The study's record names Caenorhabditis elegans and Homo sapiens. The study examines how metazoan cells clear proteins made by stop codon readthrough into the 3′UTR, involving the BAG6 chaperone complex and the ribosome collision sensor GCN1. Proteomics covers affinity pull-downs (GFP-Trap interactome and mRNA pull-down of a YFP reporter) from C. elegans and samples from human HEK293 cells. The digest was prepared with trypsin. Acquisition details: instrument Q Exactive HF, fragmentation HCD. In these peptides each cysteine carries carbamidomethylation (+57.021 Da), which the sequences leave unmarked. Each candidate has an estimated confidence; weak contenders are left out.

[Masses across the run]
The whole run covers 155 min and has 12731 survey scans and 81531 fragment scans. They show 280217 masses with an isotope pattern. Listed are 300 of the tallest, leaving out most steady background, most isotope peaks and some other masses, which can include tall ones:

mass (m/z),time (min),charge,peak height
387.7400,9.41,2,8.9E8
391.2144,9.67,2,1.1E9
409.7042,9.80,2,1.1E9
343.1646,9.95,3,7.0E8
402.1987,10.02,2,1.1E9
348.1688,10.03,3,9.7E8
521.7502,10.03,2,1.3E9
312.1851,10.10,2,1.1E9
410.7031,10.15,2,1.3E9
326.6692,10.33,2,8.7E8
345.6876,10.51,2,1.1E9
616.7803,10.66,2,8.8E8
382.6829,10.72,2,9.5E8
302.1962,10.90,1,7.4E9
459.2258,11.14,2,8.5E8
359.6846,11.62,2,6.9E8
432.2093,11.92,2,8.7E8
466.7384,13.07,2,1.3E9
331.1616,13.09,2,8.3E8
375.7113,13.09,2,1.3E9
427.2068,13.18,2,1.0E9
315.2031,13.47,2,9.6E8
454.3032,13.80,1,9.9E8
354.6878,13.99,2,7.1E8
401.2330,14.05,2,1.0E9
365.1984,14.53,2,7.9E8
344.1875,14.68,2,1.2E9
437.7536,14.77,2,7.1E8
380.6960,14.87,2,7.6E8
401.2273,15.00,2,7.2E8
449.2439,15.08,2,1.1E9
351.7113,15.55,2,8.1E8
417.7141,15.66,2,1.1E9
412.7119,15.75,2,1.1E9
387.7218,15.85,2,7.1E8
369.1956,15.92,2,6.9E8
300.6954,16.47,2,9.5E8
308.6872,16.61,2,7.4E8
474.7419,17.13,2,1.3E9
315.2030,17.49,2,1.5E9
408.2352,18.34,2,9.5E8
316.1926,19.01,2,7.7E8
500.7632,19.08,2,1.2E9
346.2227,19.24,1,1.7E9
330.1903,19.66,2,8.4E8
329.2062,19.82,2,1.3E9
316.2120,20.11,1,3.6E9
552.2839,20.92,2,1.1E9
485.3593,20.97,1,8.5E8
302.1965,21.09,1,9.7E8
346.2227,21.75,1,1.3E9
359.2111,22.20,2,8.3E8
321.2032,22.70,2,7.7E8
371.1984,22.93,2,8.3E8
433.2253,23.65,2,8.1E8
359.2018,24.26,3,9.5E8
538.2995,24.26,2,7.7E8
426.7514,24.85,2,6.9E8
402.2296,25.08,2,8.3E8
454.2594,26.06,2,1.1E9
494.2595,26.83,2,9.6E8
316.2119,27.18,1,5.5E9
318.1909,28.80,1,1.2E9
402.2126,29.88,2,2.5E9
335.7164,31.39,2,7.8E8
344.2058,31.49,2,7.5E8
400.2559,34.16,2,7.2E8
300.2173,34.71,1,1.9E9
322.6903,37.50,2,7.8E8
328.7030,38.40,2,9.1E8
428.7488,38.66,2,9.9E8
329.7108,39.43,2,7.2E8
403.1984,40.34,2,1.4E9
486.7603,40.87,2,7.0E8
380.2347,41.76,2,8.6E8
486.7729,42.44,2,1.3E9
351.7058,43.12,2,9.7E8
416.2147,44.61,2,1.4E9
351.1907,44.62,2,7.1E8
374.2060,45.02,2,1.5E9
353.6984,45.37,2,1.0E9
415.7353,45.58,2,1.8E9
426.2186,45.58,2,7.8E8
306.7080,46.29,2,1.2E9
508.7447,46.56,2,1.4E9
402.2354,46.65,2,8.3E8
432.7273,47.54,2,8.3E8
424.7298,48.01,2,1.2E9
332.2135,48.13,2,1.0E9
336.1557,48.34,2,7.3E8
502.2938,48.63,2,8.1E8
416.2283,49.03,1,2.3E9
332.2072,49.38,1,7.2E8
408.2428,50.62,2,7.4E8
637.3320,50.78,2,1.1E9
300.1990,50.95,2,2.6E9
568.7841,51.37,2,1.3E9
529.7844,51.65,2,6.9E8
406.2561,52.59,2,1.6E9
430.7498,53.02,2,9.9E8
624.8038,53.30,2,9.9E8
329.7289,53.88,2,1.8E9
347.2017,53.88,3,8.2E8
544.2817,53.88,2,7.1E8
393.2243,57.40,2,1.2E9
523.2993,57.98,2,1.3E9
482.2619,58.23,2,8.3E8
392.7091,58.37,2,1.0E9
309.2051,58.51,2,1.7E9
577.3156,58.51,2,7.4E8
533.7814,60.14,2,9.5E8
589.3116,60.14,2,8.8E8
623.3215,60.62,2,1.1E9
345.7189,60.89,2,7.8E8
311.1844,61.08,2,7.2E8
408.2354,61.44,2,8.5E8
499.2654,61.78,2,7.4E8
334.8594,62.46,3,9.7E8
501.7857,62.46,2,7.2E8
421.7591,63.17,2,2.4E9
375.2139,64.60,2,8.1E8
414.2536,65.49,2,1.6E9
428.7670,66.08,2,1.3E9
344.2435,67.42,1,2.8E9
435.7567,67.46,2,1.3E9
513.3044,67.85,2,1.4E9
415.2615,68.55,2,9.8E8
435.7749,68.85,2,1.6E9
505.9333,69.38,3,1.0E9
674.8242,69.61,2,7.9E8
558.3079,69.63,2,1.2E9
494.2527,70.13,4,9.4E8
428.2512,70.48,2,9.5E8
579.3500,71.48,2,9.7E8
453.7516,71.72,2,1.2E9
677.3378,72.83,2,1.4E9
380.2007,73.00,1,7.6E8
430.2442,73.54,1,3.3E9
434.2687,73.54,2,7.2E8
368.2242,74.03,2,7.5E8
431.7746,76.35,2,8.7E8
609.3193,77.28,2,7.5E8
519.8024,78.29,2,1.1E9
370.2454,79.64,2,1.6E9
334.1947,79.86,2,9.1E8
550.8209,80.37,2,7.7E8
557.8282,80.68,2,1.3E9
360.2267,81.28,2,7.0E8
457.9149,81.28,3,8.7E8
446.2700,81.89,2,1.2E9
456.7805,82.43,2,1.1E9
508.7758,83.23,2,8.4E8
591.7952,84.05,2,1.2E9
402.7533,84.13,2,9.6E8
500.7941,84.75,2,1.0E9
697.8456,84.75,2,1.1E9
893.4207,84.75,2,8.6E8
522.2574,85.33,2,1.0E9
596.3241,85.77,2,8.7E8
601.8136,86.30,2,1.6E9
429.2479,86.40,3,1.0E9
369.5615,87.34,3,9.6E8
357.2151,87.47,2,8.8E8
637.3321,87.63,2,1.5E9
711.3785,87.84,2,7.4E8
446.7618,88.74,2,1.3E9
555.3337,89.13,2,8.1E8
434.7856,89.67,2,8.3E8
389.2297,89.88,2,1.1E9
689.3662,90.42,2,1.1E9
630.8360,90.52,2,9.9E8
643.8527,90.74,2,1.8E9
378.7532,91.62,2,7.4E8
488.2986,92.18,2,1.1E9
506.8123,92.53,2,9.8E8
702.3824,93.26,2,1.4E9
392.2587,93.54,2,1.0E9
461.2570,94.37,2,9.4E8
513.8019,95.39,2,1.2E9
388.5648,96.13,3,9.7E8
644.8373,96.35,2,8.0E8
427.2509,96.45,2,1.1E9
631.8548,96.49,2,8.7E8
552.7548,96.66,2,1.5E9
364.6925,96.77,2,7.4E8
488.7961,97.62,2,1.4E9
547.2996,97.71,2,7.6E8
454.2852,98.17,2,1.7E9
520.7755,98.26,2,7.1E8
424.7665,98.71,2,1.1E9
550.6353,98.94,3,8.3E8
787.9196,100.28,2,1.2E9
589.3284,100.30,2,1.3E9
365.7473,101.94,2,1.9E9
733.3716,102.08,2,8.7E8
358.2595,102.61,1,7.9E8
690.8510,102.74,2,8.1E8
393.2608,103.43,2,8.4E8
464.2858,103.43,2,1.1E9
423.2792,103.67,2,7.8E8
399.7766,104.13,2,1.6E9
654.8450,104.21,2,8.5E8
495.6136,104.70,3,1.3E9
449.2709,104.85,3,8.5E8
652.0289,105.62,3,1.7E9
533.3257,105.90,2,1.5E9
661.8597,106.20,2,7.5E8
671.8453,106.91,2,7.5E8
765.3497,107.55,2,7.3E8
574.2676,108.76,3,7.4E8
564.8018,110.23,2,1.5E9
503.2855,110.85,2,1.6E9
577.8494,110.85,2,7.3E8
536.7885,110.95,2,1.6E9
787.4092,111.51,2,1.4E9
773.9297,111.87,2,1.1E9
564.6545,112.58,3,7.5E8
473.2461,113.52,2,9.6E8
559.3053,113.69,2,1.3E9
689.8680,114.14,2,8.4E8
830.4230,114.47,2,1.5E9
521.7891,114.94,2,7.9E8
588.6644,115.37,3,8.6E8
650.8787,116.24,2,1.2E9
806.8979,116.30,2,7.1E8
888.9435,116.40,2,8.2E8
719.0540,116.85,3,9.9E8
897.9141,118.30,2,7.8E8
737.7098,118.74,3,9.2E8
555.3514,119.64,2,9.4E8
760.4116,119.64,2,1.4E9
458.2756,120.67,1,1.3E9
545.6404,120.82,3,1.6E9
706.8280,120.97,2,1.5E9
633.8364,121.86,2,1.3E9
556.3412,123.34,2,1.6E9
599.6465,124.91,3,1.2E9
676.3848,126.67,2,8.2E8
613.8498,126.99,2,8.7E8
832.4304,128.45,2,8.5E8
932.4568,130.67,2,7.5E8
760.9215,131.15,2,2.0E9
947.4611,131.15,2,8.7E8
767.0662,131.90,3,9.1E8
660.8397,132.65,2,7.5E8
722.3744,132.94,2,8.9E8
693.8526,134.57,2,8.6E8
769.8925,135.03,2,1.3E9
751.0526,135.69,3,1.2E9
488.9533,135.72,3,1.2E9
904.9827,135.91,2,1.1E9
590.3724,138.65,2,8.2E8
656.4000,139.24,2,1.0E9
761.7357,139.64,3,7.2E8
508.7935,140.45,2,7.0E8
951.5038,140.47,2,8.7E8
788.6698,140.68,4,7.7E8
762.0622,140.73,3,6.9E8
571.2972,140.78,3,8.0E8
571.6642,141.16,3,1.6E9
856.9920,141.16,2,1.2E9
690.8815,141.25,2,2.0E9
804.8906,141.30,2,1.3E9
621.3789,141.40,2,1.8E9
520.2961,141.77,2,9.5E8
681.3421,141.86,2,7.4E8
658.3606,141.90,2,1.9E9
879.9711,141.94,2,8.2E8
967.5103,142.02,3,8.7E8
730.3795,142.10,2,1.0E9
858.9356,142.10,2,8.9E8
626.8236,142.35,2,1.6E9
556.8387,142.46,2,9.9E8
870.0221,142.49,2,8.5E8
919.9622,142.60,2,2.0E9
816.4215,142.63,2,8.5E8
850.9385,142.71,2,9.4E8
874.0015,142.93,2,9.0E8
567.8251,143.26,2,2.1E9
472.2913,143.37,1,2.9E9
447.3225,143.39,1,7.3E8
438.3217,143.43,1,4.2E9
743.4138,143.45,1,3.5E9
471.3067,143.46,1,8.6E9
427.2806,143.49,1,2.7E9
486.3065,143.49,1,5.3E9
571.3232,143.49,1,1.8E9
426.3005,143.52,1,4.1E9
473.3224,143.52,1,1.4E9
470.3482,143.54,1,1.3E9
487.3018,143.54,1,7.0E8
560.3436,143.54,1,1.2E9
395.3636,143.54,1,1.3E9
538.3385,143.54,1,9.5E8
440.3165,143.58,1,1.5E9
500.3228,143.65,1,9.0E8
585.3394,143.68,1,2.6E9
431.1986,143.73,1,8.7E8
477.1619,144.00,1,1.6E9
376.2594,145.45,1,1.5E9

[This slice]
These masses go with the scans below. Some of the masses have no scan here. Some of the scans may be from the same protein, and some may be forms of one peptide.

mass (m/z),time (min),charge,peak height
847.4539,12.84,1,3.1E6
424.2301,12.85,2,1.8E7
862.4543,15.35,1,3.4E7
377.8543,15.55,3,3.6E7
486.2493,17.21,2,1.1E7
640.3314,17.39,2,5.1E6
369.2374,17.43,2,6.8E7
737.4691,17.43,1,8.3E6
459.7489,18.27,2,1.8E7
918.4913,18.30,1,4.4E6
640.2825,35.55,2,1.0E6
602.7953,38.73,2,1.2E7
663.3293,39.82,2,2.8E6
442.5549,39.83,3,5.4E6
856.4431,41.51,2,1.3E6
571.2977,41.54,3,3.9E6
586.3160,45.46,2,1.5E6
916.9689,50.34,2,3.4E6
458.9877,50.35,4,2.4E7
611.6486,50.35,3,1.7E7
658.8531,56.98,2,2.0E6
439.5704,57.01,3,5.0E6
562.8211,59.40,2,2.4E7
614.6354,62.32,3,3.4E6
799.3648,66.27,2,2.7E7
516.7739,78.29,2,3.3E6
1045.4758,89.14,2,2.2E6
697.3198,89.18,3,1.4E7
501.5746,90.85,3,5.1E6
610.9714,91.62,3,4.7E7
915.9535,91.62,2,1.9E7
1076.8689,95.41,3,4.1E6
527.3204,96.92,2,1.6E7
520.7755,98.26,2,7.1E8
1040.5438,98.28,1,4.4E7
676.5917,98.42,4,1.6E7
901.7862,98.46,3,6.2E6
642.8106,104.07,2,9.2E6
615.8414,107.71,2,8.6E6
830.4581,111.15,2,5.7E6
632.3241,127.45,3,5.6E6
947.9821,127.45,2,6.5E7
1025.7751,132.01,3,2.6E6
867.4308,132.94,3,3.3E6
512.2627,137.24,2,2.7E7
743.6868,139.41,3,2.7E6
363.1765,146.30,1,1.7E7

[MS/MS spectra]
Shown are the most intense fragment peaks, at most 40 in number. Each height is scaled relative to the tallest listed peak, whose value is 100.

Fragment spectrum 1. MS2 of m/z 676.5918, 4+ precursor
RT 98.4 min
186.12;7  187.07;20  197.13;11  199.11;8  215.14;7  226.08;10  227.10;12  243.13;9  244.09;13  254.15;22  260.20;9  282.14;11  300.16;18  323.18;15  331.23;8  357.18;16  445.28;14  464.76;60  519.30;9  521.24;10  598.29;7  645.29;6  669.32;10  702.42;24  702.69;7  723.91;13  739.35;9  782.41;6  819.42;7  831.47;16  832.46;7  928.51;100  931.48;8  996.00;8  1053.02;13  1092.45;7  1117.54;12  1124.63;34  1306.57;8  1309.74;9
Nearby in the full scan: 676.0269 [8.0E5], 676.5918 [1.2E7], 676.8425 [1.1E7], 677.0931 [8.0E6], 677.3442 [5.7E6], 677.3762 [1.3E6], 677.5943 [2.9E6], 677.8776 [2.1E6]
Possible sequences: {"GIEGIENEDNWHGKPVPEGTVNAIK": "high"}
Fragment assignments: 260.20 -> y2 | 331.23 -> y3 | 445.28 -> y4 | 702.42 -> y7 | 831.47 -> y8 | 928.51 -> y9 | 464.76 -> y9++ | 1124.63 -> y11 | 1309.74 -> y13 | 723.91 -> y14++ | 931.48 -> y17++ | 996.00 -> y18++ | 1053.02 -> y19++ | 1117.54 -> y20++ | 300.16 -> b3 | 357.18 -> b4 | 282.14 -> b3-H2O | 186.12 -> internal GK | 187.07 -> internal EG | 197.13 -> internal PV | 199.11 -> internal PE-CO | 215.14 -> internal IE-CO | 226.08 -> internal EN-H2O | 227.10 -> internal PE | 243.13 -> internal IE | 244.09 -> internal EN | 323.18 -> internal HGK | 598.29 -> internal PEGTVN

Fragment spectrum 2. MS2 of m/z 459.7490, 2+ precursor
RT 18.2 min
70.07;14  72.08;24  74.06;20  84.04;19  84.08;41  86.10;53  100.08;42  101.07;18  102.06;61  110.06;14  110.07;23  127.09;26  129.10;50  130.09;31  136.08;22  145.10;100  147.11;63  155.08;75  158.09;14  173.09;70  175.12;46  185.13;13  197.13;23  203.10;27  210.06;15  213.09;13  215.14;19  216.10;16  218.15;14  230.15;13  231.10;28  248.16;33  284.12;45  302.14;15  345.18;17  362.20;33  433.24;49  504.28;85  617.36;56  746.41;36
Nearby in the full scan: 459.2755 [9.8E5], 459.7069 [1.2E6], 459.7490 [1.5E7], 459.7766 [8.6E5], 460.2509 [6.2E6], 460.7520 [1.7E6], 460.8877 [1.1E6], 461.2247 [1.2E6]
Possible sequences: {"ATELAANTK": "high"}
Fragment assignments: 147.11 -> y1 | 248.16 -> y2 | 362.20 -> y3 | 433.24 -> y4 | 504.28 -> y5 | 617.36 -> y6 | 746.41 -> y7 | 173.09 -> b2 | 302.14 -> b3 | 129.10 -> y1-H2O | 130.09 -> y1-NH3 | 230.15 -> y2-H2O | 345.18 -> y3-NH3 | 155.08 -> b2-H2O | 284.12 -> b3-H2O | 145.10 -> a2 | 185.13 -> internal LA | 203.10 -> internal TE-CO | 213.09 -> internal TE-H2O | 216.10 -> internal NT | 231.10 -> internal TE | 74.06 -> imm T | 84.04 -> imm E-H2O | 84.08 -> imm K-NH3 | 86.10 -> imm L/I | 102.06 -> imm E

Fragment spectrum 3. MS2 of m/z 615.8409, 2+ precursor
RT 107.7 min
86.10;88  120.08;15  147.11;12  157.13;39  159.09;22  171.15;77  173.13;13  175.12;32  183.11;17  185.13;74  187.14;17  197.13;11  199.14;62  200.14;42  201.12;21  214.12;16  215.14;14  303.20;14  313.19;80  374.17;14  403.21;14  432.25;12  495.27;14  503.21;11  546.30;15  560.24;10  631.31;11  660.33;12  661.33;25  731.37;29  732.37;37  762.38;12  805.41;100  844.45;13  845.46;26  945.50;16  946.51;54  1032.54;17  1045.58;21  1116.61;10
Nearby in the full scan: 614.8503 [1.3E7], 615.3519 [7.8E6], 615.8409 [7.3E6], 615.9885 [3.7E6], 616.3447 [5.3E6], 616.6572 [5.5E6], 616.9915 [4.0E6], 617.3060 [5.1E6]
Possible sequences: {"VVNIPFEEGVK": "high"}
Fragment assignments: 147.11 -> y1 | 303.20 -> y3 | 432.25 -> y4 | 805.41 -> y7 | 403.21 -> y7++ | 1032.54 -> y9 | 199.14 -> b2 | 313.19 -> b3 | 171.15 -> a2 | 214.12 -> internal VN | 374.17 -> internal PFE | 503.21 -> internal PFEE | 560.24 -> internal PFEEG | 86.10 -> imm L/I | 120.08 -> imm F

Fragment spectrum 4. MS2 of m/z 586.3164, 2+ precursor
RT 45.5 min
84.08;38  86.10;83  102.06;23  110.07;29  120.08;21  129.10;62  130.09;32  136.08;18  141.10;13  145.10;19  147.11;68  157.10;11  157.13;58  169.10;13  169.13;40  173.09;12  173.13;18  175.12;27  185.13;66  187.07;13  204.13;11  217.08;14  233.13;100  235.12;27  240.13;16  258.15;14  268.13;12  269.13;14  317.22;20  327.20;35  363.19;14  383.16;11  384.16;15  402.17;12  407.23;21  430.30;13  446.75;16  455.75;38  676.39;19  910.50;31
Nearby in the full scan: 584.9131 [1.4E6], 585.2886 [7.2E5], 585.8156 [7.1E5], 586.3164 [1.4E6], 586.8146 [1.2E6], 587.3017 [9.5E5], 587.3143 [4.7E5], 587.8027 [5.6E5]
Possible sequences: {"M[Oxidation]LPHTVISEK selected as M+1": "high"}
Fragment assignments: 147.11 -> y1 | 363.19 -> y3 | 676.39 -> y6 | 407.23 -> y7++ | 910.50 -> y8 | 455.75 -> y8++ | 129.10 -> y1-H2O | 130.09 -> y1-NH3 | 258.15 -> y2-H2O | 446.75 -> y8-H2O++ | 233.13 -> a2 | 217.08 -> internal SE | 235.12 -> internal PH | 84.08 -> imm K-NH3 | 86.10 -> imm L/I | 102.06 -> imm E | 110.07 -> imm H

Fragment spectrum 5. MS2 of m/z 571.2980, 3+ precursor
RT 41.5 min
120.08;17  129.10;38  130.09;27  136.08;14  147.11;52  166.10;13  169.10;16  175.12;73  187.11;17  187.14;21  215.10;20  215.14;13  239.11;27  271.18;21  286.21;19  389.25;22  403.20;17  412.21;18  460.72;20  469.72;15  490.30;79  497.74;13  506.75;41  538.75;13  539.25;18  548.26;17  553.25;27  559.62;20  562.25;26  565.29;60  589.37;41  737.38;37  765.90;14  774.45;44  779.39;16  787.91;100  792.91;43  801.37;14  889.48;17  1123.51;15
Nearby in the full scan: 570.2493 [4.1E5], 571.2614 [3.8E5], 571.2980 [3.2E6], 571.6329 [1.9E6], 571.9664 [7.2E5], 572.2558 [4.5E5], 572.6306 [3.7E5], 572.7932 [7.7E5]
Possible sequences: {"HTLRAEDDGQVTTIR": "high"}
Fragment assignments: 175.12 -> y1 | 389.25 -> y3 | 490.30 -> y4 | 589.37 -> y5 | 774.45 -> y7 | 889.48 -> y8 | 737.38 -> y13++ | 787.91 -> y14++ | 239.11 -> b2 | 412.21 -> b7++ | 469.72 -> b8++ | 1123.51 -> b10 | 562.25 -> b10++ | 271.18 -> y2-NH3 | 779.39 -> y14-NH3++ | 403.20 -> b7-H2O++ | 460.72 -> b8-H2O++ | 565.29 -> prec-H2O+++ | 187.14 -> internal TL-CO | 215.14 -> internal TL

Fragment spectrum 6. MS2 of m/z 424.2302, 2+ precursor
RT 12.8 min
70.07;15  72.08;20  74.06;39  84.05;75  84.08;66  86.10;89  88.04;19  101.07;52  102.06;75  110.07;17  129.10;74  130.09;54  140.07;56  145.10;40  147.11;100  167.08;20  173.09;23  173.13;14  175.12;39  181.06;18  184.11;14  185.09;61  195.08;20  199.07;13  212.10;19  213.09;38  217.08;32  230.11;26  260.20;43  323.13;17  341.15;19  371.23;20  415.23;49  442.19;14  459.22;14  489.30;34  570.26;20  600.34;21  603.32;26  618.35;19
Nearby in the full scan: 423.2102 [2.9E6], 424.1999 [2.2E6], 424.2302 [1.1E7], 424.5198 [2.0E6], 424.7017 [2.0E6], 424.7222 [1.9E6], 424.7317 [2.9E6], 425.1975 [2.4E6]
Possible sequences: {"QTETQLK": "high"}
Fragment assignments: 147.11 -> y1 | 260.20 -> y2 | 489.30 -> y4 | 618.35 -> y5 | 230.11 -> b2 | 129.10 -> y1-H2O | 130.09 -> y1-NH3 | 371.23 -> y3-NH3 | 600.34 -> y5-H2O | 212.10 -> b2-H2O | 213.09 -> b2-NH3 | 341.15 -> b3-H2O | 442.19 -> b4-H2O | 570.26 -> b5-H2O | 101.07 -> a1 | 415.23 -> prec-H2O++ | 74.06 -> imm T | 84.05 -> imm E-H2O | 84.08 -> imm K-NH3 | 86.10 -> imm L/I | 102.06 -> imm E

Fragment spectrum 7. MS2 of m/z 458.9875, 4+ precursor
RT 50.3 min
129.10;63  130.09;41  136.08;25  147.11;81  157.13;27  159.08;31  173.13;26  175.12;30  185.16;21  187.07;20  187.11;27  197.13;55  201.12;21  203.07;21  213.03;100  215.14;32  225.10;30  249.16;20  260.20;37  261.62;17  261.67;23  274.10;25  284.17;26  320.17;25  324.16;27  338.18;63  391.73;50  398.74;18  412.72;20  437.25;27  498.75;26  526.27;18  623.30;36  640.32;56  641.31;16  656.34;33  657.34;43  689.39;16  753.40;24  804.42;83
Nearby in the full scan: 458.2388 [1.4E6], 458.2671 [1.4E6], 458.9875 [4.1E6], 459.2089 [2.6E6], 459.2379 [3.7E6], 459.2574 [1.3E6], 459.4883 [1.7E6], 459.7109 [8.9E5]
Possible sequences: {"LSHVLGETGDALNNQHK": "high"}
Fragment assignments: 147.11 -> y1 | 284.17 -> y2 | 526.27 -> y4 | 640.32 -> y5 | 753.40 -> y6 | 412.72 -> y7++ | 498.75 -> y9++ | 201.12 -> b2 | 338.18 -> b3 | 437.25 -> b4 | 129.10 -> y1-H2O | 130.09 -> y1-NH3 | 320.17 -> b3-H2O | 173.13 -> a2 | 274.10 -> internal TGD | 324.16 -> internal SHV

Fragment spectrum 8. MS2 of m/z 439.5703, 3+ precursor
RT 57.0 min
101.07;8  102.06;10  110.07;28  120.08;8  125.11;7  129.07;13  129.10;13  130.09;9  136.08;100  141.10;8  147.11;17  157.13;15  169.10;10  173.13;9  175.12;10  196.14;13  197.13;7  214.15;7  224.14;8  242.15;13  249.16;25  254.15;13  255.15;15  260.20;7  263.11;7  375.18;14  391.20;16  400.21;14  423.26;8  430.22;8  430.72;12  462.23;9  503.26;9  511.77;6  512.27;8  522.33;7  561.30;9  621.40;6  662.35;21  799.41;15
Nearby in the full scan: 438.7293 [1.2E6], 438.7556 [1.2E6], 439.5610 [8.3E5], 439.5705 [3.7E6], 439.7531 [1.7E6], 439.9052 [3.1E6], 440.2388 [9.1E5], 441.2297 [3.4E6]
Possible sequences: {"YLQIHTVESAR": "high"}
Fragment assignments: 175.12 -> y1 | 462.23 -> y4 | 561.30 -> y5 | 662.35 -> y6 | 799.41 -> y7 | 400.21 -> y7++ | 391.20 -> y7-H2O++ | 511.77 -> y9-H2O++ | 512.27 -> y9-NH3++ | 249.16 -> a2 | 214.15 -> internal LQ-CO | 242.15 -> internal LQ | 101.07 -> imm Q | 102.06 -> imm E | 110.07 -> imm H | 136.08 -> imm Y

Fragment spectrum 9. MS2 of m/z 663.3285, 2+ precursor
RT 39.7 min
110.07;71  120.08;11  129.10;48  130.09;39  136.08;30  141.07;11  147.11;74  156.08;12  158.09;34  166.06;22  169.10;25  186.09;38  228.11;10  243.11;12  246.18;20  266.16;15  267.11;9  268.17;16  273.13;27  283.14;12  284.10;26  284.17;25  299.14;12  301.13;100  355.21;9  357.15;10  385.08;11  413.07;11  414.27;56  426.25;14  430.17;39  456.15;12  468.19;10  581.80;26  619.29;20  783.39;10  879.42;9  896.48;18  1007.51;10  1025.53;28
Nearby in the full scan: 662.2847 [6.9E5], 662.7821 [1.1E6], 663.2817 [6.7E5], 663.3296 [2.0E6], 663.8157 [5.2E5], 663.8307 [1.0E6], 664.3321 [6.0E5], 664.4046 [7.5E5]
Possible sequences: {"YHELLEDAAHK": "high"}
Fragment assignments: 147.11 -> y1 | 284.17 -> y2 | 355.21 -> y3 | 426.25 -> y4 | 783.39 -> y7 | 896.48 -> y8 | 1025.53 -> y9 | 581.80 -> y10++ | 301.13 -> b2 | 430.17 -> b3 | 129.10 -> y1-H2O | 130.09 -> y1-NH3 | 266.16 -> y2-H2O | 1007.51 -> y9-H2O | 273.13 -> a2 | 267.11 -> internal HE | 110.07 -> imm H | 136.08 -> imm Y

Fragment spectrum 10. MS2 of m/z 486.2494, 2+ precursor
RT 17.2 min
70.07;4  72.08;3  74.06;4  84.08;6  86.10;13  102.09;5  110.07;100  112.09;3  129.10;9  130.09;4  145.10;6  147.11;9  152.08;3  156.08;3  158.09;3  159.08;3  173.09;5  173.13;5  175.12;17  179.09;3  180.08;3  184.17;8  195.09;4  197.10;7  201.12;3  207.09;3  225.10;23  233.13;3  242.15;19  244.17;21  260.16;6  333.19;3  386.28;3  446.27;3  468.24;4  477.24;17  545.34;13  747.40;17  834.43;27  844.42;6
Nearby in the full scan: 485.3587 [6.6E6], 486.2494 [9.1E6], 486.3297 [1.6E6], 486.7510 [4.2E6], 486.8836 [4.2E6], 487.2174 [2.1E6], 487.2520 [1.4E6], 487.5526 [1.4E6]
Possible sequences: {"HSSDVLASR": "high"}
Fragment assignments: 175.12 -> y1 | 333.19 -> y3 | 446.27 -> y4 | 545.34 -> y5 | 747.40 -> y7 | 834.43 -> y8 | 225.10 -> b2 | 158.09 -> y1-NH3 | 207.09 -> b2-H2O | 197.10 -> a2 | 477.24 -> prec-H2O++ | 159.08 -> internal AS | 72.08 -> imm V | 86.10 -> imm L/I | 110.07 -> imm H | 112.09 -> imm R-NH3

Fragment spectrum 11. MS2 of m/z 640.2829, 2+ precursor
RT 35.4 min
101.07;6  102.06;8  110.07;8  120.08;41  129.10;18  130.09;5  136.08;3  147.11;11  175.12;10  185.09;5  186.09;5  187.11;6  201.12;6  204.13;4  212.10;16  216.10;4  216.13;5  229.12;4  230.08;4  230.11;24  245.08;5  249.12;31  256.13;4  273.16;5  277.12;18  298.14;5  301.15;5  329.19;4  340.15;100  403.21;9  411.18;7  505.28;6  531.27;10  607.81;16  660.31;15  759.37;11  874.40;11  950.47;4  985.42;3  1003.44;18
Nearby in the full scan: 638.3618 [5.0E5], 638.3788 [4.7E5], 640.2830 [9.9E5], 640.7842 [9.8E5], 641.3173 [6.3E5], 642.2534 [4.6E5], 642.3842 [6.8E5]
Possible sequences: {"FEEDVEQGGNR": "high"}
Fragment assignments: 175.12 -> y1 | 403.21 -> y4 | 531.27 -> y5 | 660.31 -> y6 | 759.37 -> y7 | 874.40 -> y8 | 1003.44 -> y9 | 277.12 -> b2 | 985.42 -> y9-H2O | 249.12 -> a2 | 101.07 -> imm Q | 102.06 -> imm E | 120.08 -> imm F

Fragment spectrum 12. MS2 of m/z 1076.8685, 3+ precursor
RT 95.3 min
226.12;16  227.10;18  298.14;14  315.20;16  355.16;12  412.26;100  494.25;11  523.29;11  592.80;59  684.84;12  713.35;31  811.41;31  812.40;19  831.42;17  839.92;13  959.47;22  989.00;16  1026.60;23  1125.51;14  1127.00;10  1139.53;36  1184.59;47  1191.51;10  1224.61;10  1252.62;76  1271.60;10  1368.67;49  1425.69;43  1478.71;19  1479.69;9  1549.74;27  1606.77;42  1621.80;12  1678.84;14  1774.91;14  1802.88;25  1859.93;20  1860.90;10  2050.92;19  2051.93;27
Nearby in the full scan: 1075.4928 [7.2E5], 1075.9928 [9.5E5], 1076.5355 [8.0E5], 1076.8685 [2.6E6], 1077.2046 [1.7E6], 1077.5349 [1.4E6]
Possible sequences: {"SDIGPARDPTELPEAGPVGPSPQGASSSSAPPAK selected as M+1": "fairly high"}
Fragment assignments: 315.20 -> y3 | 412.26 -> y4 | 831.42 -> y9 | 959.47 -> y11 | 1184.59 -> y13 | 592.80 -> y13++ | 1271.60 -> y14 | 1368.67 -> y15 | 684.84 -> y15++ | 1425.69 -> y16 | 713.35 -> y16++ | 1621.80 -> y18 | 811.41 -> y18++ | 1678.84 -> y19 | 839.92 -> y19++ | 812.40 -> b8 | 1139.53 -> b11 | 1252.62 -> b12 | 1478.71 -> b14 | 1549.74 -> b15 | 1606.77 -> b16 | 1802.88 -> b18 | 1859.93 -> b19 | 1860.90 -> y21-H2O | 298.14 -> b3-H2O | 355.16 -> b4-H2O | 226.12 -> internal PQ | 227.10 -> internal PE

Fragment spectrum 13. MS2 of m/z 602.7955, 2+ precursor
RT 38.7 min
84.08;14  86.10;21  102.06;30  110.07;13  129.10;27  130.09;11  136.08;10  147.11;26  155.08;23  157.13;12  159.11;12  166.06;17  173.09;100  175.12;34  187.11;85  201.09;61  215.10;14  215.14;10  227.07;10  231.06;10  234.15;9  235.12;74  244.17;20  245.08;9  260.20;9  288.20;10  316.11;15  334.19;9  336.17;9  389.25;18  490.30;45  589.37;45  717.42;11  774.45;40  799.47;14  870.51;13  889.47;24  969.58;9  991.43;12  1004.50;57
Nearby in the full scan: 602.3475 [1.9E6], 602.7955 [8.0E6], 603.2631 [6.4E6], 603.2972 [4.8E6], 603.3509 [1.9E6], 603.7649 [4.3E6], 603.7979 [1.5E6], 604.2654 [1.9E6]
Relative to scan 5, the neutral mass is about 507.30 Da lighter. The peaks in common include scan 5's y1, y3, y4, y5, y7 and y8.
Possible sequences: {"AEDDGQVTTIR": "high"}
Fragment assignments: 175.12 -> y1 | 288.20 -> y2 | 389.25 -> y3 | 490.30 -> y4 | 589.37 -> y5 | 717.42 -> y6 | 774.45 -> y7 | 889.47 -> y8 | 1004.50 -> y9 | 201.09 -> b2 | 316.11 -> b3 | 173.09 -> a2 | 215.14 -> internal TI | 227.07 -> internal ED-H2O | 231.06 -> internal DD | 245.08 -> internal ED | 86.10 -> imm L/I | 102.06 -> imm E

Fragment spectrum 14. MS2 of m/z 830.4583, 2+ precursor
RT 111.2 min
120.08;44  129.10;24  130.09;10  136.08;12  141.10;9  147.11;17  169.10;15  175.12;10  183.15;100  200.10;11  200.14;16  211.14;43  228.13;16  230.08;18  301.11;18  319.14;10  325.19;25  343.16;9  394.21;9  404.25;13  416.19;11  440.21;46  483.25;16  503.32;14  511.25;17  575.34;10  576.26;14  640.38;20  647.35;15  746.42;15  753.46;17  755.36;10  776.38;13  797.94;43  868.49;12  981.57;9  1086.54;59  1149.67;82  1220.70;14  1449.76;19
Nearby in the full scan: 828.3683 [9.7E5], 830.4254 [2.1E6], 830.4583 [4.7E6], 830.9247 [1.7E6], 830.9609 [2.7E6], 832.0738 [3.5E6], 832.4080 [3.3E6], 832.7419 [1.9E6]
Possible sequences: {"PINDAPAIDLHVGSIK": "high"}
Fragment assignments: 147.11 -> y1 | 404.25 -> y4 | 503.32 -> y5 | 640.38 -> y6 | 753.46 -> y7 | 868.49 -> y8 | 981.57 -> y9 | 1149.67 -> y11 | 575.34 -> y11++ | 1220.70 -> y12 | 1449.76 -> y14 | 211.14 -> b2 | 325.19 -> b3 | 440.21 -> b4 | 511.25 -> b5 | 129.10 -> y1-H2O | 130.09 -> y1-NH3 | 183.15 -> a2 | 483.25 -> a5 | 141.10 -> internal AP-CO | 169.10 -> internal AP | 200.14 -> internal IN-CO | 228.13 -> internal IN | 230.08 -> internal ND | 301.11 -> internal NDA | 343.16 -> internal IND | 647.35 -> internal PAIDLH

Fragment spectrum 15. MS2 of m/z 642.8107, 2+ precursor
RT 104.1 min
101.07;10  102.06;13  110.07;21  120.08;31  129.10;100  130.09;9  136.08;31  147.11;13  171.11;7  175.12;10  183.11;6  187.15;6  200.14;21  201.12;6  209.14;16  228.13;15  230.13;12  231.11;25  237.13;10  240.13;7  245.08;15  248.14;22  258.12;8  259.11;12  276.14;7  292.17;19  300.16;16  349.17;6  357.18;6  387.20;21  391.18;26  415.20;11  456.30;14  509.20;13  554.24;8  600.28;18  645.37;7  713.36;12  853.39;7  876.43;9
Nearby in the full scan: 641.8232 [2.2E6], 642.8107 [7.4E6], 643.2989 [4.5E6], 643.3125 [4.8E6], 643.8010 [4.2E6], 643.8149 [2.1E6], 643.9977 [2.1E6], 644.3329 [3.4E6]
Possible sequences: {"QFGVADLYKED": "fairly high"}
Fragment assignments: 391.18 -> y3 | 554.24 -> y4 | 853.39 -> y7 | 276.14 -> b2 | 245.08 -> y2-H2O | 258.12 -> b2-H2O | 259.11 -> b2-NH3 | 415.20 -> b4-NH3 | 600.28 -> b6-H2O | 713.36 -> b7-H2O | 876.43 -> b8-H2O | 101.07 -> a1 | 248.14 -> a2 | 228.13 -> internal GVA | 300.16 -> internal ADL | 102.06 -> imm E | 120.08 -> imm F | 136.08 -> imm Y

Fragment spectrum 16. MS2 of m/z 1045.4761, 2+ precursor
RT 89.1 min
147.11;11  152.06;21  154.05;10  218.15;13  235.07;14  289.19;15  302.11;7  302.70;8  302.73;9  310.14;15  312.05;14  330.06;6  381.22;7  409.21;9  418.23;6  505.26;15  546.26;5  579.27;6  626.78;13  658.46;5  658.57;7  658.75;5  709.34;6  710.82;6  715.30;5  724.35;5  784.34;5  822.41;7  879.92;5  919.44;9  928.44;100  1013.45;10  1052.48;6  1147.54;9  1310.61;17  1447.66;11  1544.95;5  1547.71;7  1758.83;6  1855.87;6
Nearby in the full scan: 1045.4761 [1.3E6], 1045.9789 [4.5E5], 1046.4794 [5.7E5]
Possible sequences: {"SM[Oxidation]PPDVHYLDDAEVSEAAK": "high"}
Fragment assignments: 147.11 -> y1 | 218.15 -> y2 | 289.19 -> y3 | 418.23 -> y4 | 505.26 -> y5 | 919.44 -> y9 | 1147.54 -> y11 | 1310.61 -> y12 | 1447.66 -> y13 | 724.35 -> y13++ | 1758.83 -> y16 | 879.92 -> y16++ | 1855.87 -> y17 | 928.44 -> y17++ | 235.07 -> b2 | 784.34 -> b14-H2O++ | 310.14 -> internal PPD | 409.21 -> internal PPDV

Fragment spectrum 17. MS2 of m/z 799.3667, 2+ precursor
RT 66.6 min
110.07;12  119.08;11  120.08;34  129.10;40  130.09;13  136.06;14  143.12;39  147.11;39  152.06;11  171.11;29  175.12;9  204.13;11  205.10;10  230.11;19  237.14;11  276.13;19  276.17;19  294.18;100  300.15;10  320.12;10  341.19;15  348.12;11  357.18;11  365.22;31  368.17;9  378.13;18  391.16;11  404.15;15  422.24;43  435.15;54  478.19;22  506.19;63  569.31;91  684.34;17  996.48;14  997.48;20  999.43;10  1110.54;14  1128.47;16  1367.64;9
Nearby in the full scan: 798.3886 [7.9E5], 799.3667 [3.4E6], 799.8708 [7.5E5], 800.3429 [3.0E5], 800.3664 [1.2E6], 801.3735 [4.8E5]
Possible sequences: {"GIEGIENEDNWHGK": "high"}
Fragment assignments: 147.11 -> y1 | 204.13 -> y2 | 341.19 -> y3 | 999.43 -> y8 | 1128.47 -> y9 | 171.11 -> b2 | 300.15 -> b3 | 357.18 -> b4 | 129.10 -> y1-H2O | 130.09 -> y1-NH3 | 143.12 -> a2 | 110.07 -> imm H

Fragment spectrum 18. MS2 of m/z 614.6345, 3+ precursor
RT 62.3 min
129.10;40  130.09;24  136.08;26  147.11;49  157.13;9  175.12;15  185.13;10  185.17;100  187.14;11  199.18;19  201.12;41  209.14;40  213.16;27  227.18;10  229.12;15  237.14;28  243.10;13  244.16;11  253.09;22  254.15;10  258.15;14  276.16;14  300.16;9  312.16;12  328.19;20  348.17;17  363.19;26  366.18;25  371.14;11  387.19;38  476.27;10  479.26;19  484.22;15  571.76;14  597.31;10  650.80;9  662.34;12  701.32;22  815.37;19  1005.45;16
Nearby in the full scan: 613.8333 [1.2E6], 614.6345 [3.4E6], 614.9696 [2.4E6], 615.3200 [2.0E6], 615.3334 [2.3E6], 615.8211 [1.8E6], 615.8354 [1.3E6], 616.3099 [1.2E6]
Possible sequences: {"LVDITASHNNDGEISEK": "high"}
Fragment assignments: 147.11 -> y1 | 276.16 -> y2 | 363.19 -> y3 | 476.27 -> y4 | 662.34 -> y6 | 1005.45 -> y9 | 571.76 -> y10++ | 650.80 -> y12++ | 701.32 -> y13++ | 815.37 -> y15++ | 213.16 -> b2 | 328.19 -> b3 | 129.10 -> y1-H2O | 130.09 -> y1-NH3 | 258.15 -> y2-H2O | 185.17 -> a2 | 201.12 -> internal IS | 229.12 -> internal DI | 300.16 -> internal GEI | 387.19 -> internal GEIS

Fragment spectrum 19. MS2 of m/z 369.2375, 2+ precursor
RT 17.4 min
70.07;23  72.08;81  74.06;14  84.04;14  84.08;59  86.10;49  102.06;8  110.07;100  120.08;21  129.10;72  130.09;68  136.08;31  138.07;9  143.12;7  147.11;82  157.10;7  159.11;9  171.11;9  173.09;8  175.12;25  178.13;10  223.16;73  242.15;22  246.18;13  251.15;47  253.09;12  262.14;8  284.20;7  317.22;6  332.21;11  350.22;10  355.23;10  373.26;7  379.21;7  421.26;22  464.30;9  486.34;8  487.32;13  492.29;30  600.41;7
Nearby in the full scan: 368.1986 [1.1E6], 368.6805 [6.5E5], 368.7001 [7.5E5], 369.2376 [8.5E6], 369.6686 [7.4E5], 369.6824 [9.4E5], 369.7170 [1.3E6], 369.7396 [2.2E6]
Possible sequences: {"HIVAAVK": "high"}
Fragment assignments: 147.11 -> y1 | 246.18 -> y2 | 317.22 -> y3 | 487.32 -> y5 | 600.41 -> y6 | 251.15 -> b2 | 350.22 -> b3 | 421.26 -> b4 | 492.29 -> b5 | 129.10 -> y1-H2O | 130.09 -> y1-NH3 | 332.21 -> b3-H2O | 223.16 -> a2 | 464.30 -> a5 | 143.12 -> internal VA-CO | 171.11 -> internal VA | 242.15 -> internal VAA | 284.20 -> internal IVA | 355.23 -> internal IVAA | 72.08 -> imm V | 84.08 -> imm K-NH3 | 86.10 -> imm L/I | 110.07 -> imm H

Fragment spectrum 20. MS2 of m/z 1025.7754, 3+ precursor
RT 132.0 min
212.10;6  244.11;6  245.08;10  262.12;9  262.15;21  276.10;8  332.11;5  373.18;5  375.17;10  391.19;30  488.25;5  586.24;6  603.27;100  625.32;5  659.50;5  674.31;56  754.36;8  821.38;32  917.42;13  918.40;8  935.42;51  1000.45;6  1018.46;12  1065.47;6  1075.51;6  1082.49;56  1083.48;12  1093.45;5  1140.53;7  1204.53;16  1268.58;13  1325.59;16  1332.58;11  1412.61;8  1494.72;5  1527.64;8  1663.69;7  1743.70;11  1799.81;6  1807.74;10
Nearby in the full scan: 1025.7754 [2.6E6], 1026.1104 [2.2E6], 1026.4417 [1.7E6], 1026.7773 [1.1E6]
Possible sequences: {"M[Oxidation]QVLHEYTGEQTDDSGWFNFAPDESR": "high"}
Fragment assignments: 262.15 -> y2 | 391.19 -> y3 | 603.27 -> y5 | 674.31 -> y6 | 821.38 -> y7 | 935.42 -> y8 | 1082.49 -> y9 | 1268.58 -> y10 | 1325.59 -> y11 | 1412.61 -> y12 | 1527.64 -> y13 | 1743.70 -> y15 | 276.10 -> b2 | 375.17 -> b3 | 488.25 -> b4 | 625.32 -> b5 | 754.36 -> b6 | 917.42 -> b7 | 1018.46 -> b8 | 1075.51 -> b9 | 1204.53 -> b10 | 1332.58 -> b11 | 1663.69 -> b14 | 1807.74 -> b16 | 373.18 -> y3-H2O | 586.24 -> y5-NH3 | 918.40 -> y8-NH3 | 1065.47 -> y9-NH3 | 212.10 -> b2-CH4SO | 1000.45 -> b8-H2O | 1140.53 -> b10-CH4SO | 244.11 -> internal GW | 245.08 -> internal DE | 262.12 -> internal FN | 332.11 -> internal TDD

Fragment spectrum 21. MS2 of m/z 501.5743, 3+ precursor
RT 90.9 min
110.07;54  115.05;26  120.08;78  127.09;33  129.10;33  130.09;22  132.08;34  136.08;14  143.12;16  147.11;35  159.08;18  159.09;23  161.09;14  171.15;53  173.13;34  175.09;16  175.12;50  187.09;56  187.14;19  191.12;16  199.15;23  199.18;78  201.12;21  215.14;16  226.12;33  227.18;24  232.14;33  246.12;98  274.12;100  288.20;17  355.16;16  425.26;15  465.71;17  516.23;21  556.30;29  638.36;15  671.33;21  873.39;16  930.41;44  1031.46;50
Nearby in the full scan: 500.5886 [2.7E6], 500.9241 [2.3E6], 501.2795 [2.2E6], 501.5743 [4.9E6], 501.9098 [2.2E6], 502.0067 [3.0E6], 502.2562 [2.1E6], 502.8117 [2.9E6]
Possible sequences: {"SWVVTGSDDMHIR": "high"}
Fragment assignments: 175.12 -> y1 | 288.20 -> y2 | 425.26 -> y3 | 556.30 -> y4 | 671.33 -> y5 | 873.39 -> y7 | 930.41 -> y8 | 465.71 -> y8++ | 1031.46 -> y9 | 516.23 -> y9++ | 274.12 -> b2 | 246.12 -> a2 | 159.08 -> internal TG | 171.15 -> internal VV-CO | 173.13 -> internal VT-CO | 199.15 -> internal VV | 201.12 -> internal VT | 110.07 -> imm H | 159.09 -> imm W

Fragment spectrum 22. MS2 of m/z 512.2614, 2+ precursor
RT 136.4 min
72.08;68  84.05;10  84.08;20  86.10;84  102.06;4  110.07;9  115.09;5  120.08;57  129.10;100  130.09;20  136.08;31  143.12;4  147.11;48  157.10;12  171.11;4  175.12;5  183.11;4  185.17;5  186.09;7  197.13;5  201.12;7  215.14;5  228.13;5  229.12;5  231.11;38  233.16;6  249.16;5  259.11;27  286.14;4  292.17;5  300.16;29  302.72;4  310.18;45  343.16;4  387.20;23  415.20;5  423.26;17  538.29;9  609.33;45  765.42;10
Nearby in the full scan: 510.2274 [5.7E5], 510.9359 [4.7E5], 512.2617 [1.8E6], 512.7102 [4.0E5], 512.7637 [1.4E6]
Possible sequences: {"[Gln->pyro-Glu]-QFGVADLYK": "high"}
Fragment assignments: 147.11 -> y1 | 310.18 -> y2 | 423.26 -> y3 | 538.29 -> y4 | 609.33 -> y5 | 765.42 -> y7 | 259.11 -> b2 | 415.20 -> b4 | 129.10 -> y1-H2O | 130.09 -> y1-NH3 | 292.17 -> y2-H2O | 84.05 -> a1 | 231.11 -> a2 | 387.20 -> a4 | 143.12 -> internal VA-CO | 157.10 -> internal GV | 171.11 -> internal VA | 201.12 -> internal DL-CO | 228.13 -> internal GVA | 229.12 -> internal DL | 286.14 -> internal VAD | 300.16 -> internal ADL | 343.16 -> internal GVAD | 72.08 -> imm V | 84.08 -> imm K-NH3 | 86.10 -> imm L/I | 120.08 -> imm F | 136.08 -> imm Y

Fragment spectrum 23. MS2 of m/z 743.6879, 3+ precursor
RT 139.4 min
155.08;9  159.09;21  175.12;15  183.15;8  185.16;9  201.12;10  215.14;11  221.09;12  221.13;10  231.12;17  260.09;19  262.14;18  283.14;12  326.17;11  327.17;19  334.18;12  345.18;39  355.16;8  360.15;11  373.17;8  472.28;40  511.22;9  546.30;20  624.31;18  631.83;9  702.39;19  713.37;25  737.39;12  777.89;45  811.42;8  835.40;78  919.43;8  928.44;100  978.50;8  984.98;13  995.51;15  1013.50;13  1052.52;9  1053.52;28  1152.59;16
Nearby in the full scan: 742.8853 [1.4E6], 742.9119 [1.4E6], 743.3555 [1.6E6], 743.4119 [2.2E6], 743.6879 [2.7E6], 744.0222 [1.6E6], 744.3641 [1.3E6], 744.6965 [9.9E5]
Possible sequences: none found

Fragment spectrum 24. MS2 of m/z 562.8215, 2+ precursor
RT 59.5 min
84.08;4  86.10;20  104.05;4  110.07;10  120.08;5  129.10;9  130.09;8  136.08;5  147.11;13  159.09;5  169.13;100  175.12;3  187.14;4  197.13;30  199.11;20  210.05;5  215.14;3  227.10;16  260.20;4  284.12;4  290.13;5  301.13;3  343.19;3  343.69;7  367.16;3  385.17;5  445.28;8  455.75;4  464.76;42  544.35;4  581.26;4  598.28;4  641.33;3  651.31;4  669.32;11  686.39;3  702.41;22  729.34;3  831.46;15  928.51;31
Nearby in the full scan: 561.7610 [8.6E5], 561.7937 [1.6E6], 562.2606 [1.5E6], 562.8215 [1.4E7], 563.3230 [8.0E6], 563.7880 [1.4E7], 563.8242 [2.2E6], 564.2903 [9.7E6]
Compared with scan 1, the neutral mass is about 1578.71 Da lighter. Shared peaks include scan 1's y2, y4, y7, y8, y9 and y9++.
Possible sequences: {"PVPEGTVNAIK": "high"}
Fragment assignments: 147.11 -> y1 | 260.20 -> y2 | 445.28 -> y4 | 544.35 -> y5 | 702.41 -> y7 | 831.46 -> y8 | 928.51 -> y9 | 464.76 -> y9++ | 197.13 -> b2 | 129.10 -> y1-H2O | 130.09 -> y1-NH3 | 343.19 -> y7-NH3++ | 455.75 -> y9-H2O++ | 169.13 -> a2 | 199.11 -> internal PE-CO | 227.10 -> internal PE | 284.12 -> internal PEG | 385.17 -> internal PEGT | 598.28 -> internal PEGTVN | 84.08 -> imm K-NH3 | 86.10 -> imm L/I

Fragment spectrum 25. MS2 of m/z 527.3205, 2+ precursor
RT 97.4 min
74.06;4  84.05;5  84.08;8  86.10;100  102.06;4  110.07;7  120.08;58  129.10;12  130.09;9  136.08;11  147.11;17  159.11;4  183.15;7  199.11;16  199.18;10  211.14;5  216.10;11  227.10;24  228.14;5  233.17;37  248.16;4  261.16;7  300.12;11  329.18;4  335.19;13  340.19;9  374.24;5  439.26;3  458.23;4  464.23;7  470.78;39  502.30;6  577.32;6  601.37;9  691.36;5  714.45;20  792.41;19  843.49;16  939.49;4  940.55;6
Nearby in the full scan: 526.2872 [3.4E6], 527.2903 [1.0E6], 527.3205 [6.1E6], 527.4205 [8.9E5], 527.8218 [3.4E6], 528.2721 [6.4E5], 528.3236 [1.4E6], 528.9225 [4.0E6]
Possible sequences: {"IPELVQNLK": "high"}
Fragment assignments: 147.11 -> y1 | 374.24 -> y3 | 502.30 -> y4 | 601.37 -> y5 | 714.45 -> y6 | 843.49 -> y7 | 940.55 -> y8 | 470.78 -> y8++ | 211.14 -> b2 | 340.19 -> b3 | 129.10 -> y1-H2O | 130.09 -> y1-NH3 | 183.15 -> a2 | 199.11 -> internal PE-CO | 227.10 -> internal PE | 228.14 -> internal VQ | 439.26 -> internal PELV | 84.05 -> imm E-H2O | 84.08 -> imm K-NH3 | 86.10 -> imm L/I | 102.06 -> imm E

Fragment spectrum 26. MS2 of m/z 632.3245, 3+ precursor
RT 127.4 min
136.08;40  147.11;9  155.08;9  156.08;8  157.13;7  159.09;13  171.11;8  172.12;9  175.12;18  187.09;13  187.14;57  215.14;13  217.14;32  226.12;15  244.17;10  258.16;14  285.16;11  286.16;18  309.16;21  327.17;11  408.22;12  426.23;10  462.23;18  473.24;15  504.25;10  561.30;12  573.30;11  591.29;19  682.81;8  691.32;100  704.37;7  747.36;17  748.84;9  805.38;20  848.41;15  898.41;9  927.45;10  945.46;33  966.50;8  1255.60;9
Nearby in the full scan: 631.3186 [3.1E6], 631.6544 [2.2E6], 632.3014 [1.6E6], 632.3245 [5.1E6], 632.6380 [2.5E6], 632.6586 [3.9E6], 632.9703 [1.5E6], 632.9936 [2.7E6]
Possible sequences: {"TIPGATVFYPTDAVSAER": "fairly high"}
Fragment assignments: 175.12 -> y1 | 462.23 -> y4 | 561.30 -> y5 | 747.36 -> y7 | 848.41 -> y8 | 945.46 -> y9 | 473.24 -> y9++ | 1255.60 -> y11 | 215.14 -> b2 | 927.45 -> y9-H2O | 187.14 -> a2 | 226.12 -> internal PGA | 327.17 -> internal PGAT | 426.23 -> internal PGATV | 573.30 -> internal PGATVF | 136.08 -> imm Y

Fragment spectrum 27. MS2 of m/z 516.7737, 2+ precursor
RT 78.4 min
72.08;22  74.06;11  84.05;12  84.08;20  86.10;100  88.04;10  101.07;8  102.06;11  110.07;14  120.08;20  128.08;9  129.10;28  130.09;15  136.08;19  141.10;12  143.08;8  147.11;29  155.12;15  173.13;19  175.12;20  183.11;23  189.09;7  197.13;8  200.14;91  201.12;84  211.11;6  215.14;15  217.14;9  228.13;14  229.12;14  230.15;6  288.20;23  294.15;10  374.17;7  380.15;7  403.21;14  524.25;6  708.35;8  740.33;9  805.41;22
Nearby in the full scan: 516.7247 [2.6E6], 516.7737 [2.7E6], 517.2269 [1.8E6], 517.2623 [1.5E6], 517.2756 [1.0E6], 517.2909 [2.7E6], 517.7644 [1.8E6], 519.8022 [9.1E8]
Against scan 3, the neutral mass is about 198.13 Da lighter. Recurring here: scan 3's y1, y7 and y7++.
Possible sequences: {"NIPFEEGVK": "low"}
Fragment assignments: 147.11 -> y1 | 708.35 -> y6 | 805.41 -> y7 | 403.21 -> y7++ | 228.13 -> b2 | 129.10 -> y1-H2O | 130.09 -> y1-NH3 | 211.11 -> b2-NH3 | 200.14 -> a2 | 374.17 -> internal PFE | 72.08 -> imm V | 84.05 -> imm E-H2O | 84.08 -> imm K-NH3 | 86.10 -> imm L/I | 102.06 -> imm E | 120.08 -> imm F

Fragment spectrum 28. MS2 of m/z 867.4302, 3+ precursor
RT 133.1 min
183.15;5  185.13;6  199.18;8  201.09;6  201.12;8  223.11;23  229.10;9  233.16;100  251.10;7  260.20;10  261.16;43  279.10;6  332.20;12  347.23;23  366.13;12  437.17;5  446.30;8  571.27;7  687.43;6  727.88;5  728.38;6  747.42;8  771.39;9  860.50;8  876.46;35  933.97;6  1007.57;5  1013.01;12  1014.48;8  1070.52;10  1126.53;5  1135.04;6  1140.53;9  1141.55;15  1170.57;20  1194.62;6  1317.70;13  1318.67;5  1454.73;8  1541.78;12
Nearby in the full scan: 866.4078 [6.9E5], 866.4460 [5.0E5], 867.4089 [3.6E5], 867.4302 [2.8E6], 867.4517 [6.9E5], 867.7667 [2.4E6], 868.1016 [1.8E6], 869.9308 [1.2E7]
Possible sequences: no peptide assigned

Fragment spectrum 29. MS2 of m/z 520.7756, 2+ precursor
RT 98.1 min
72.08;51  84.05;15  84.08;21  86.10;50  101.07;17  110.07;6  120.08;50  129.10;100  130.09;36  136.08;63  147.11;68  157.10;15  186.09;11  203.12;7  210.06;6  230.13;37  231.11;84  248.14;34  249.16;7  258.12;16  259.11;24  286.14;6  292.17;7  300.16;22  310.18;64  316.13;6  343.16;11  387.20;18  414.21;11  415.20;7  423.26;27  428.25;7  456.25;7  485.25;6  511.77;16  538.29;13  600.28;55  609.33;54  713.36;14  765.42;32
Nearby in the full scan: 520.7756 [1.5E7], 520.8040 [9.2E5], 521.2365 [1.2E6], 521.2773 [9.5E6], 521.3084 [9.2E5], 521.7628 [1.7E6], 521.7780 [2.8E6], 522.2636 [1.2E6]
Against scan 22, the neutral mass is about 17.03 Da heavier. The peaks in common include that scan's y1, y2, y3, y4, y5 and y7.
Possible sequences: {"QFGVADLYK": "high"}
Fragment assignments: 147.11 -> y1 | 310.18 -> y2 | 423.26 -> y3 | 538.29 -> y4 | 609.33 -> y5 | 765.42 -> y7 | 129.10 -> y1-H2O | 130.09 -> y1-NH3 | 292.17 -> y2-H2O | 258.12 -> b2-H2O | 259.11 -> b2-NH3 | 316.13 -> b3-NH3 | 414.21 -> b4-H2O | 415.20 -> b4-NH3 | 485.25 -> b5-H2O | 600.28 -> b6-H2O | 713.36 -> b7-H2O | 101.07 -> a1 | 248.14 -> a2 | 511.77 -> prec-H2O++ | 157.10 -> internal GV | 286.14 -> internal VAD | 300.16 -> internal ADL | 343.16 -> internal GVAD | 72.08 -> imm V | 84.05 -> imm Q-NH3 | 84.08 -> imm K-NH3 | 86.10 -> imm L/I | 120.08 -> imm F | 136.08 -> imm Y

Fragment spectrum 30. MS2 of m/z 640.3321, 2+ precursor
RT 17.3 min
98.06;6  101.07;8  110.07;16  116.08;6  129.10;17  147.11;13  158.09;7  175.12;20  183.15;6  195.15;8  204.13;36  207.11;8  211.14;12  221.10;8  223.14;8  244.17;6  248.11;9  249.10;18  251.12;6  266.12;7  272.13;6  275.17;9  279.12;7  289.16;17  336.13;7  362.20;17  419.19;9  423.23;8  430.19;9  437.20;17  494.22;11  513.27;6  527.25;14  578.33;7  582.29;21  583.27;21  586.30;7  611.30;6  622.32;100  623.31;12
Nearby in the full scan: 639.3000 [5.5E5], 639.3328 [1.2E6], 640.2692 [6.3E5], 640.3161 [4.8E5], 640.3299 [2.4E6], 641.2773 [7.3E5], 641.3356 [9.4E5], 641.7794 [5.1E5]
Possible sequences: unknown

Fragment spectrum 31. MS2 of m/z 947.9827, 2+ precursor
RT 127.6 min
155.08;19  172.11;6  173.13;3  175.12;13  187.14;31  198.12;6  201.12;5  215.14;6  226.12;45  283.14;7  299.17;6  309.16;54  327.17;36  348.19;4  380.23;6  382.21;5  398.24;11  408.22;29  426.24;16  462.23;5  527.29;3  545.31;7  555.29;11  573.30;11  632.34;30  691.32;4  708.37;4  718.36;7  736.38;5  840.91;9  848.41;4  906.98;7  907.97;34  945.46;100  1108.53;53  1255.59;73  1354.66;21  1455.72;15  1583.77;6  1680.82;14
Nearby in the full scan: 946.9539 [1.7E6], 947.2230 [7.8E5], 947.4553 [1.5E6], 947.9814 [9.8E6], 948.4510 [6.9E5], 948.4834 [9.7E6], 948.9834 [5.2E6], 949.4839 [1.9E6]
Same neutral mass as scan 26, in a different charge state and at about the same time. The peaks in common include scan 26's b2, y1, y4, y8, y9 and y11.
Possible sequences: {"TIPGATVFYPTDAVSAER": "high"}
Fragment assignments: 175.12 -> y1 | 462.23 -> y4 | 632.34 -> y6 | 848.41 -> y8 | 945.46 -> y9 | 1108.53 -> y10 | 1255.59 -> y11 | 1354.66 -> y12 | 1455.72 -> y13 | 1583.77 -> y15 | 1680.82 -> y16 | 840.91 -> y16++ | 215.14 -> b2 | 187.14 -> a2 | 155.08 -> internal PG | 173.13 -> internal TV-CO | 201.12 -> internal TV | 226.12 -> internal PGA | 327.17 -> internal PGAT | 348.19 -> internal TVF | 426.24 -> internal PGATV | 573.30 -> internal PGATVF

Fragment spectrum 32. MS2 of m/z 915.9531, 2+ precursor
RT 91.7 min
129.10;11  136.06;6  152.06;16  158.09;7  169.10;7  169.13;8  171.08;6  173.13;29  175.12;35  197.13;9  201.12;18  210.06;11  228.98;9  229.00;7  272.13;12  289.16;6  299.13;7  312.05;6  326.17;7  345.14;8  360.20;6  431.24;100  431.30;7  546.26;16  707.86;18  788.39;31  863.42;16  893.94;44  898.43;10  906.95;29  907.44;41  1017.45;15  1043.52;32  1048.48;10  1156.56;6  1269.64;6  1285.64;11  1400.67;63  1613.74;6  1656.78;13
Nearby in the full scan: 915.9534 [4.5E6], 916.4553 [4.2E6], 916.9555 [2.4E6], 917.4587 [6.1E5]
Possible sequences: {"TVSEQLRNDLEDAANR": "high"}
Fragment assignments: 175.12 -> y1 | 289.16 -> y2 | 360.20 -> y3 | 431.24 -> y4 | 546.26 -> y5 | 788.39 -> y7 | 1017.45 -> y9 | 707.86 -> y12++ | 201.12 -> b2 | 1043.52 -> b9 | 1285.64 -> b11 | 1400.67 -> b12 | 1656.78 -> b15 | 158.09 -> y1-NH3 | 272.13 -> y2-NH3 | 1613.74 -> y14-NH3 | 173.13 -> a2 | 906.95 -> prec-H2O++ | 907.44 -> prec-NH3++ | 345.14 -> internal SEQ

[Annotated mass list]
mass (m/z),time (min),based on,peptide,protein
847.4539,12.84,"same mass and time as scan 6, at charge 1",QTETQLK,copb-2
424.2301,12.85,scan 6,QTETQLK,copb-2
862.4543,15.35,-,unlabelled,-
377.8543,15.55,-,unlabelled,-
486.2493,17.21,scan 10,HSSDVLASR,Phospholipase A2 (Q20022)
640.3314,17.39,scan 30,unlabelled,-
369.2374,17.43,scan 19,HIVAAVK,tkt-1
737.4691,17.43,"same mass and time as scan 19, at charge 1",HIVAAVK,tkt-1
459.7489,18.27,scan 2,ATELAANTK,tkt-1
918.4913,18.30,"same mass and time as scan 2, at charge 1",ATELAANTK,tkt-1
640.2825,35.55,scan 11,FEEDVEQGGNR,abts-1
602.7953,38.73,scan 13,AEDDGQVTTIR,pud-4
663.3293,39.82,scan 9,YHELLEDAAHK,clu-1
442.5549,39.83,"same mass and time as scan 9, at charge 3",YHELLEDAAHK,clu-1
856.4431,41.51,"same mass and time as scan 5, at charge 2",HTLRAEDDGQVTTIR,pud-4
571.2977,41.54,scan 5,HTLRAEDDGQVTTIR,pud-4
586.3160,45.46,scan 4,M[Oxidation]LPHTVISEK selected as M+1,clu-1
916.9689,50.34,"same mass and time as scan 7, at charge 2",LSHVLGETGDALNNQHK,clu-1
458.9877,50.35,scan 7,LSHVLGETGDALNNQHK,clu-1
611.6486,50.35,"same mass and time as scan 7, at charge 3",LSHVLGETGDALNNQHK,clu-1
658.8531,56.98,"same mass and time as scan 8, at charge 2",YLQIHTVESAR,Phospholipase A2 (Q20022)
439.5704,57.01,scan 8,YLQIHTVESAR,Phospholipase A2 (Q20022)
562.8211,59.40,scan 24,PVPEGTVNAIK,tkt-1
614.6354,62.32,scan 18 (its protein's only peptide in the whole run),LVDITASHNNDGEISEK,spig-9 (rests on one peptide)
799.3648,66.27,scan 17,GIEGIENEDNWHGK,tkt-1
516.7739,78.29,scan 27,NIPFEEGVK (uncertain),"ATP synthase F(0) complex subunit e, mitochondrial (Q21732), if the peptide is right"
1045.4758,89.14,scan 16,SM[Oxidation]PPDVHYLDDAEVSEAAK,clu-1
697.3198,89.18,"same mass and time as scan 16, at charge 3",SM[Oxidation]PPDVHYLDDAEVSEAAK,clu-1
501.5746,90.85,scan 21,SWVVTGSDDMHIR,copb-2
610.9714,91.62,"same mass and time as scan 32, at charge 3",TVSEQLRNDLEDAANR,tkt-1
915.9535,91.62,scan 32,TVSEQLRNDLEDAANR,tkt-1
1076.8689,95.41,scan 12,SDIGPARDPTELPEAGPVGPSPQGASSSSAPPAK selected as M+1,prp-6
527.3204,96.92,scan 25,IPELVQNLK,clu-1
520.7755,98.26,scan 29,QFGVADLYK,"ATP synthase F(0) complex subunit e, mitochondrial (Q21732)"
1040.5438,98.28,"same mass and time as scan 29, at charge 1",QFGVADLYK,"ATP synthase F(0) complex subunit e, mitochondrial (Q21732)"
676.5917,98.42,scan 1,GIEGIENEDNWHGKPVPEGTVNAIK,tkt-1
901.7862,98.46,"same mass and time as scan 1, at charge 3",GIEGIENEDNWHGKPVPEGTVNAIK,tkt-1
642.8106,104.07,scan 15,QFGVADLYKED,"ATP synthase F(0) complex subunit e, mitochondrial (Q21732)"
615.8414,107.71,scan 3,VVNIPFEEGVK,"ATP synthase F(0) complex subunit e, mitochondrial (Q21732)"
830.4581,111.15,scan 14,PINDAPAIDLHVGSIK,tkt-1
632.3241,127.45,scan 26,TIPGATVFYPTDAVSAER,tkt-1
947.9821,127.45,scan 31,TIPGATVFYPTDAVSAER,tkt-1
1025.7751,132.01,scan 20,M[Oxidation]QVLHEYTGEQTDDSGWFNFAPDESR,pud-4
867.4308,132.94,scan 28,unlabelled,-
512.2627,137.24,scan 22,[Gln->pyro-Glu]-QFGVADLYK,"ATP synthase F(0) complex subunit e, mitochondrial (Q21732)"
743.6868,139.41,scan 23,unlabelled,-
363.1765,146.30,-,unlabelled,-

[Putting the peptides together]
- Scans 1, 2, 14, 17, 19, 24, 26, 31 and 32: 8 peptides of transketolase (tkt-1, O17759). These scans cover residues 2-17, 246-270, 286-301, 437-463 and 609-615 of its 618 residues.
- Scans 3, 15, 22 and 29: 3 peptides of ATP synthase F(0) complex subunit e, mitochondrial (CELE_R04F11.2, Q21732). These scans cover residues 86-107 of its 107 residues. Scan 27 may belong here too.
- Scans 4, 7, 9, 16 and 25: 5 peptides of Clustered mitochondria protein homolog (clu-1, P34466). These scans cover residues 516-526, 529-538, 571-589, 733-741 and 998-1014 of its 1247 residues.
- Scans 5, 13 and 20: 3 peptides of Up-regulated in Daf-2 domain-containing protein (pud-4, M1ZJ62). These scans cover residues 30-55 and 119-133 of its 162 residues.
- Scans 6 and 21: 2 peptides of Probable coatomer subunit beta' (copb-2, Q20168). These scans cover residues 70-82 and 865-871 of its 1000 residues.
- Scans 8 and 10: 2 peptides of Phospholipase A2 (CELE_F35C11.5, Q20022). These scans cover residues 235-243 and 285-295 of its 305 residues.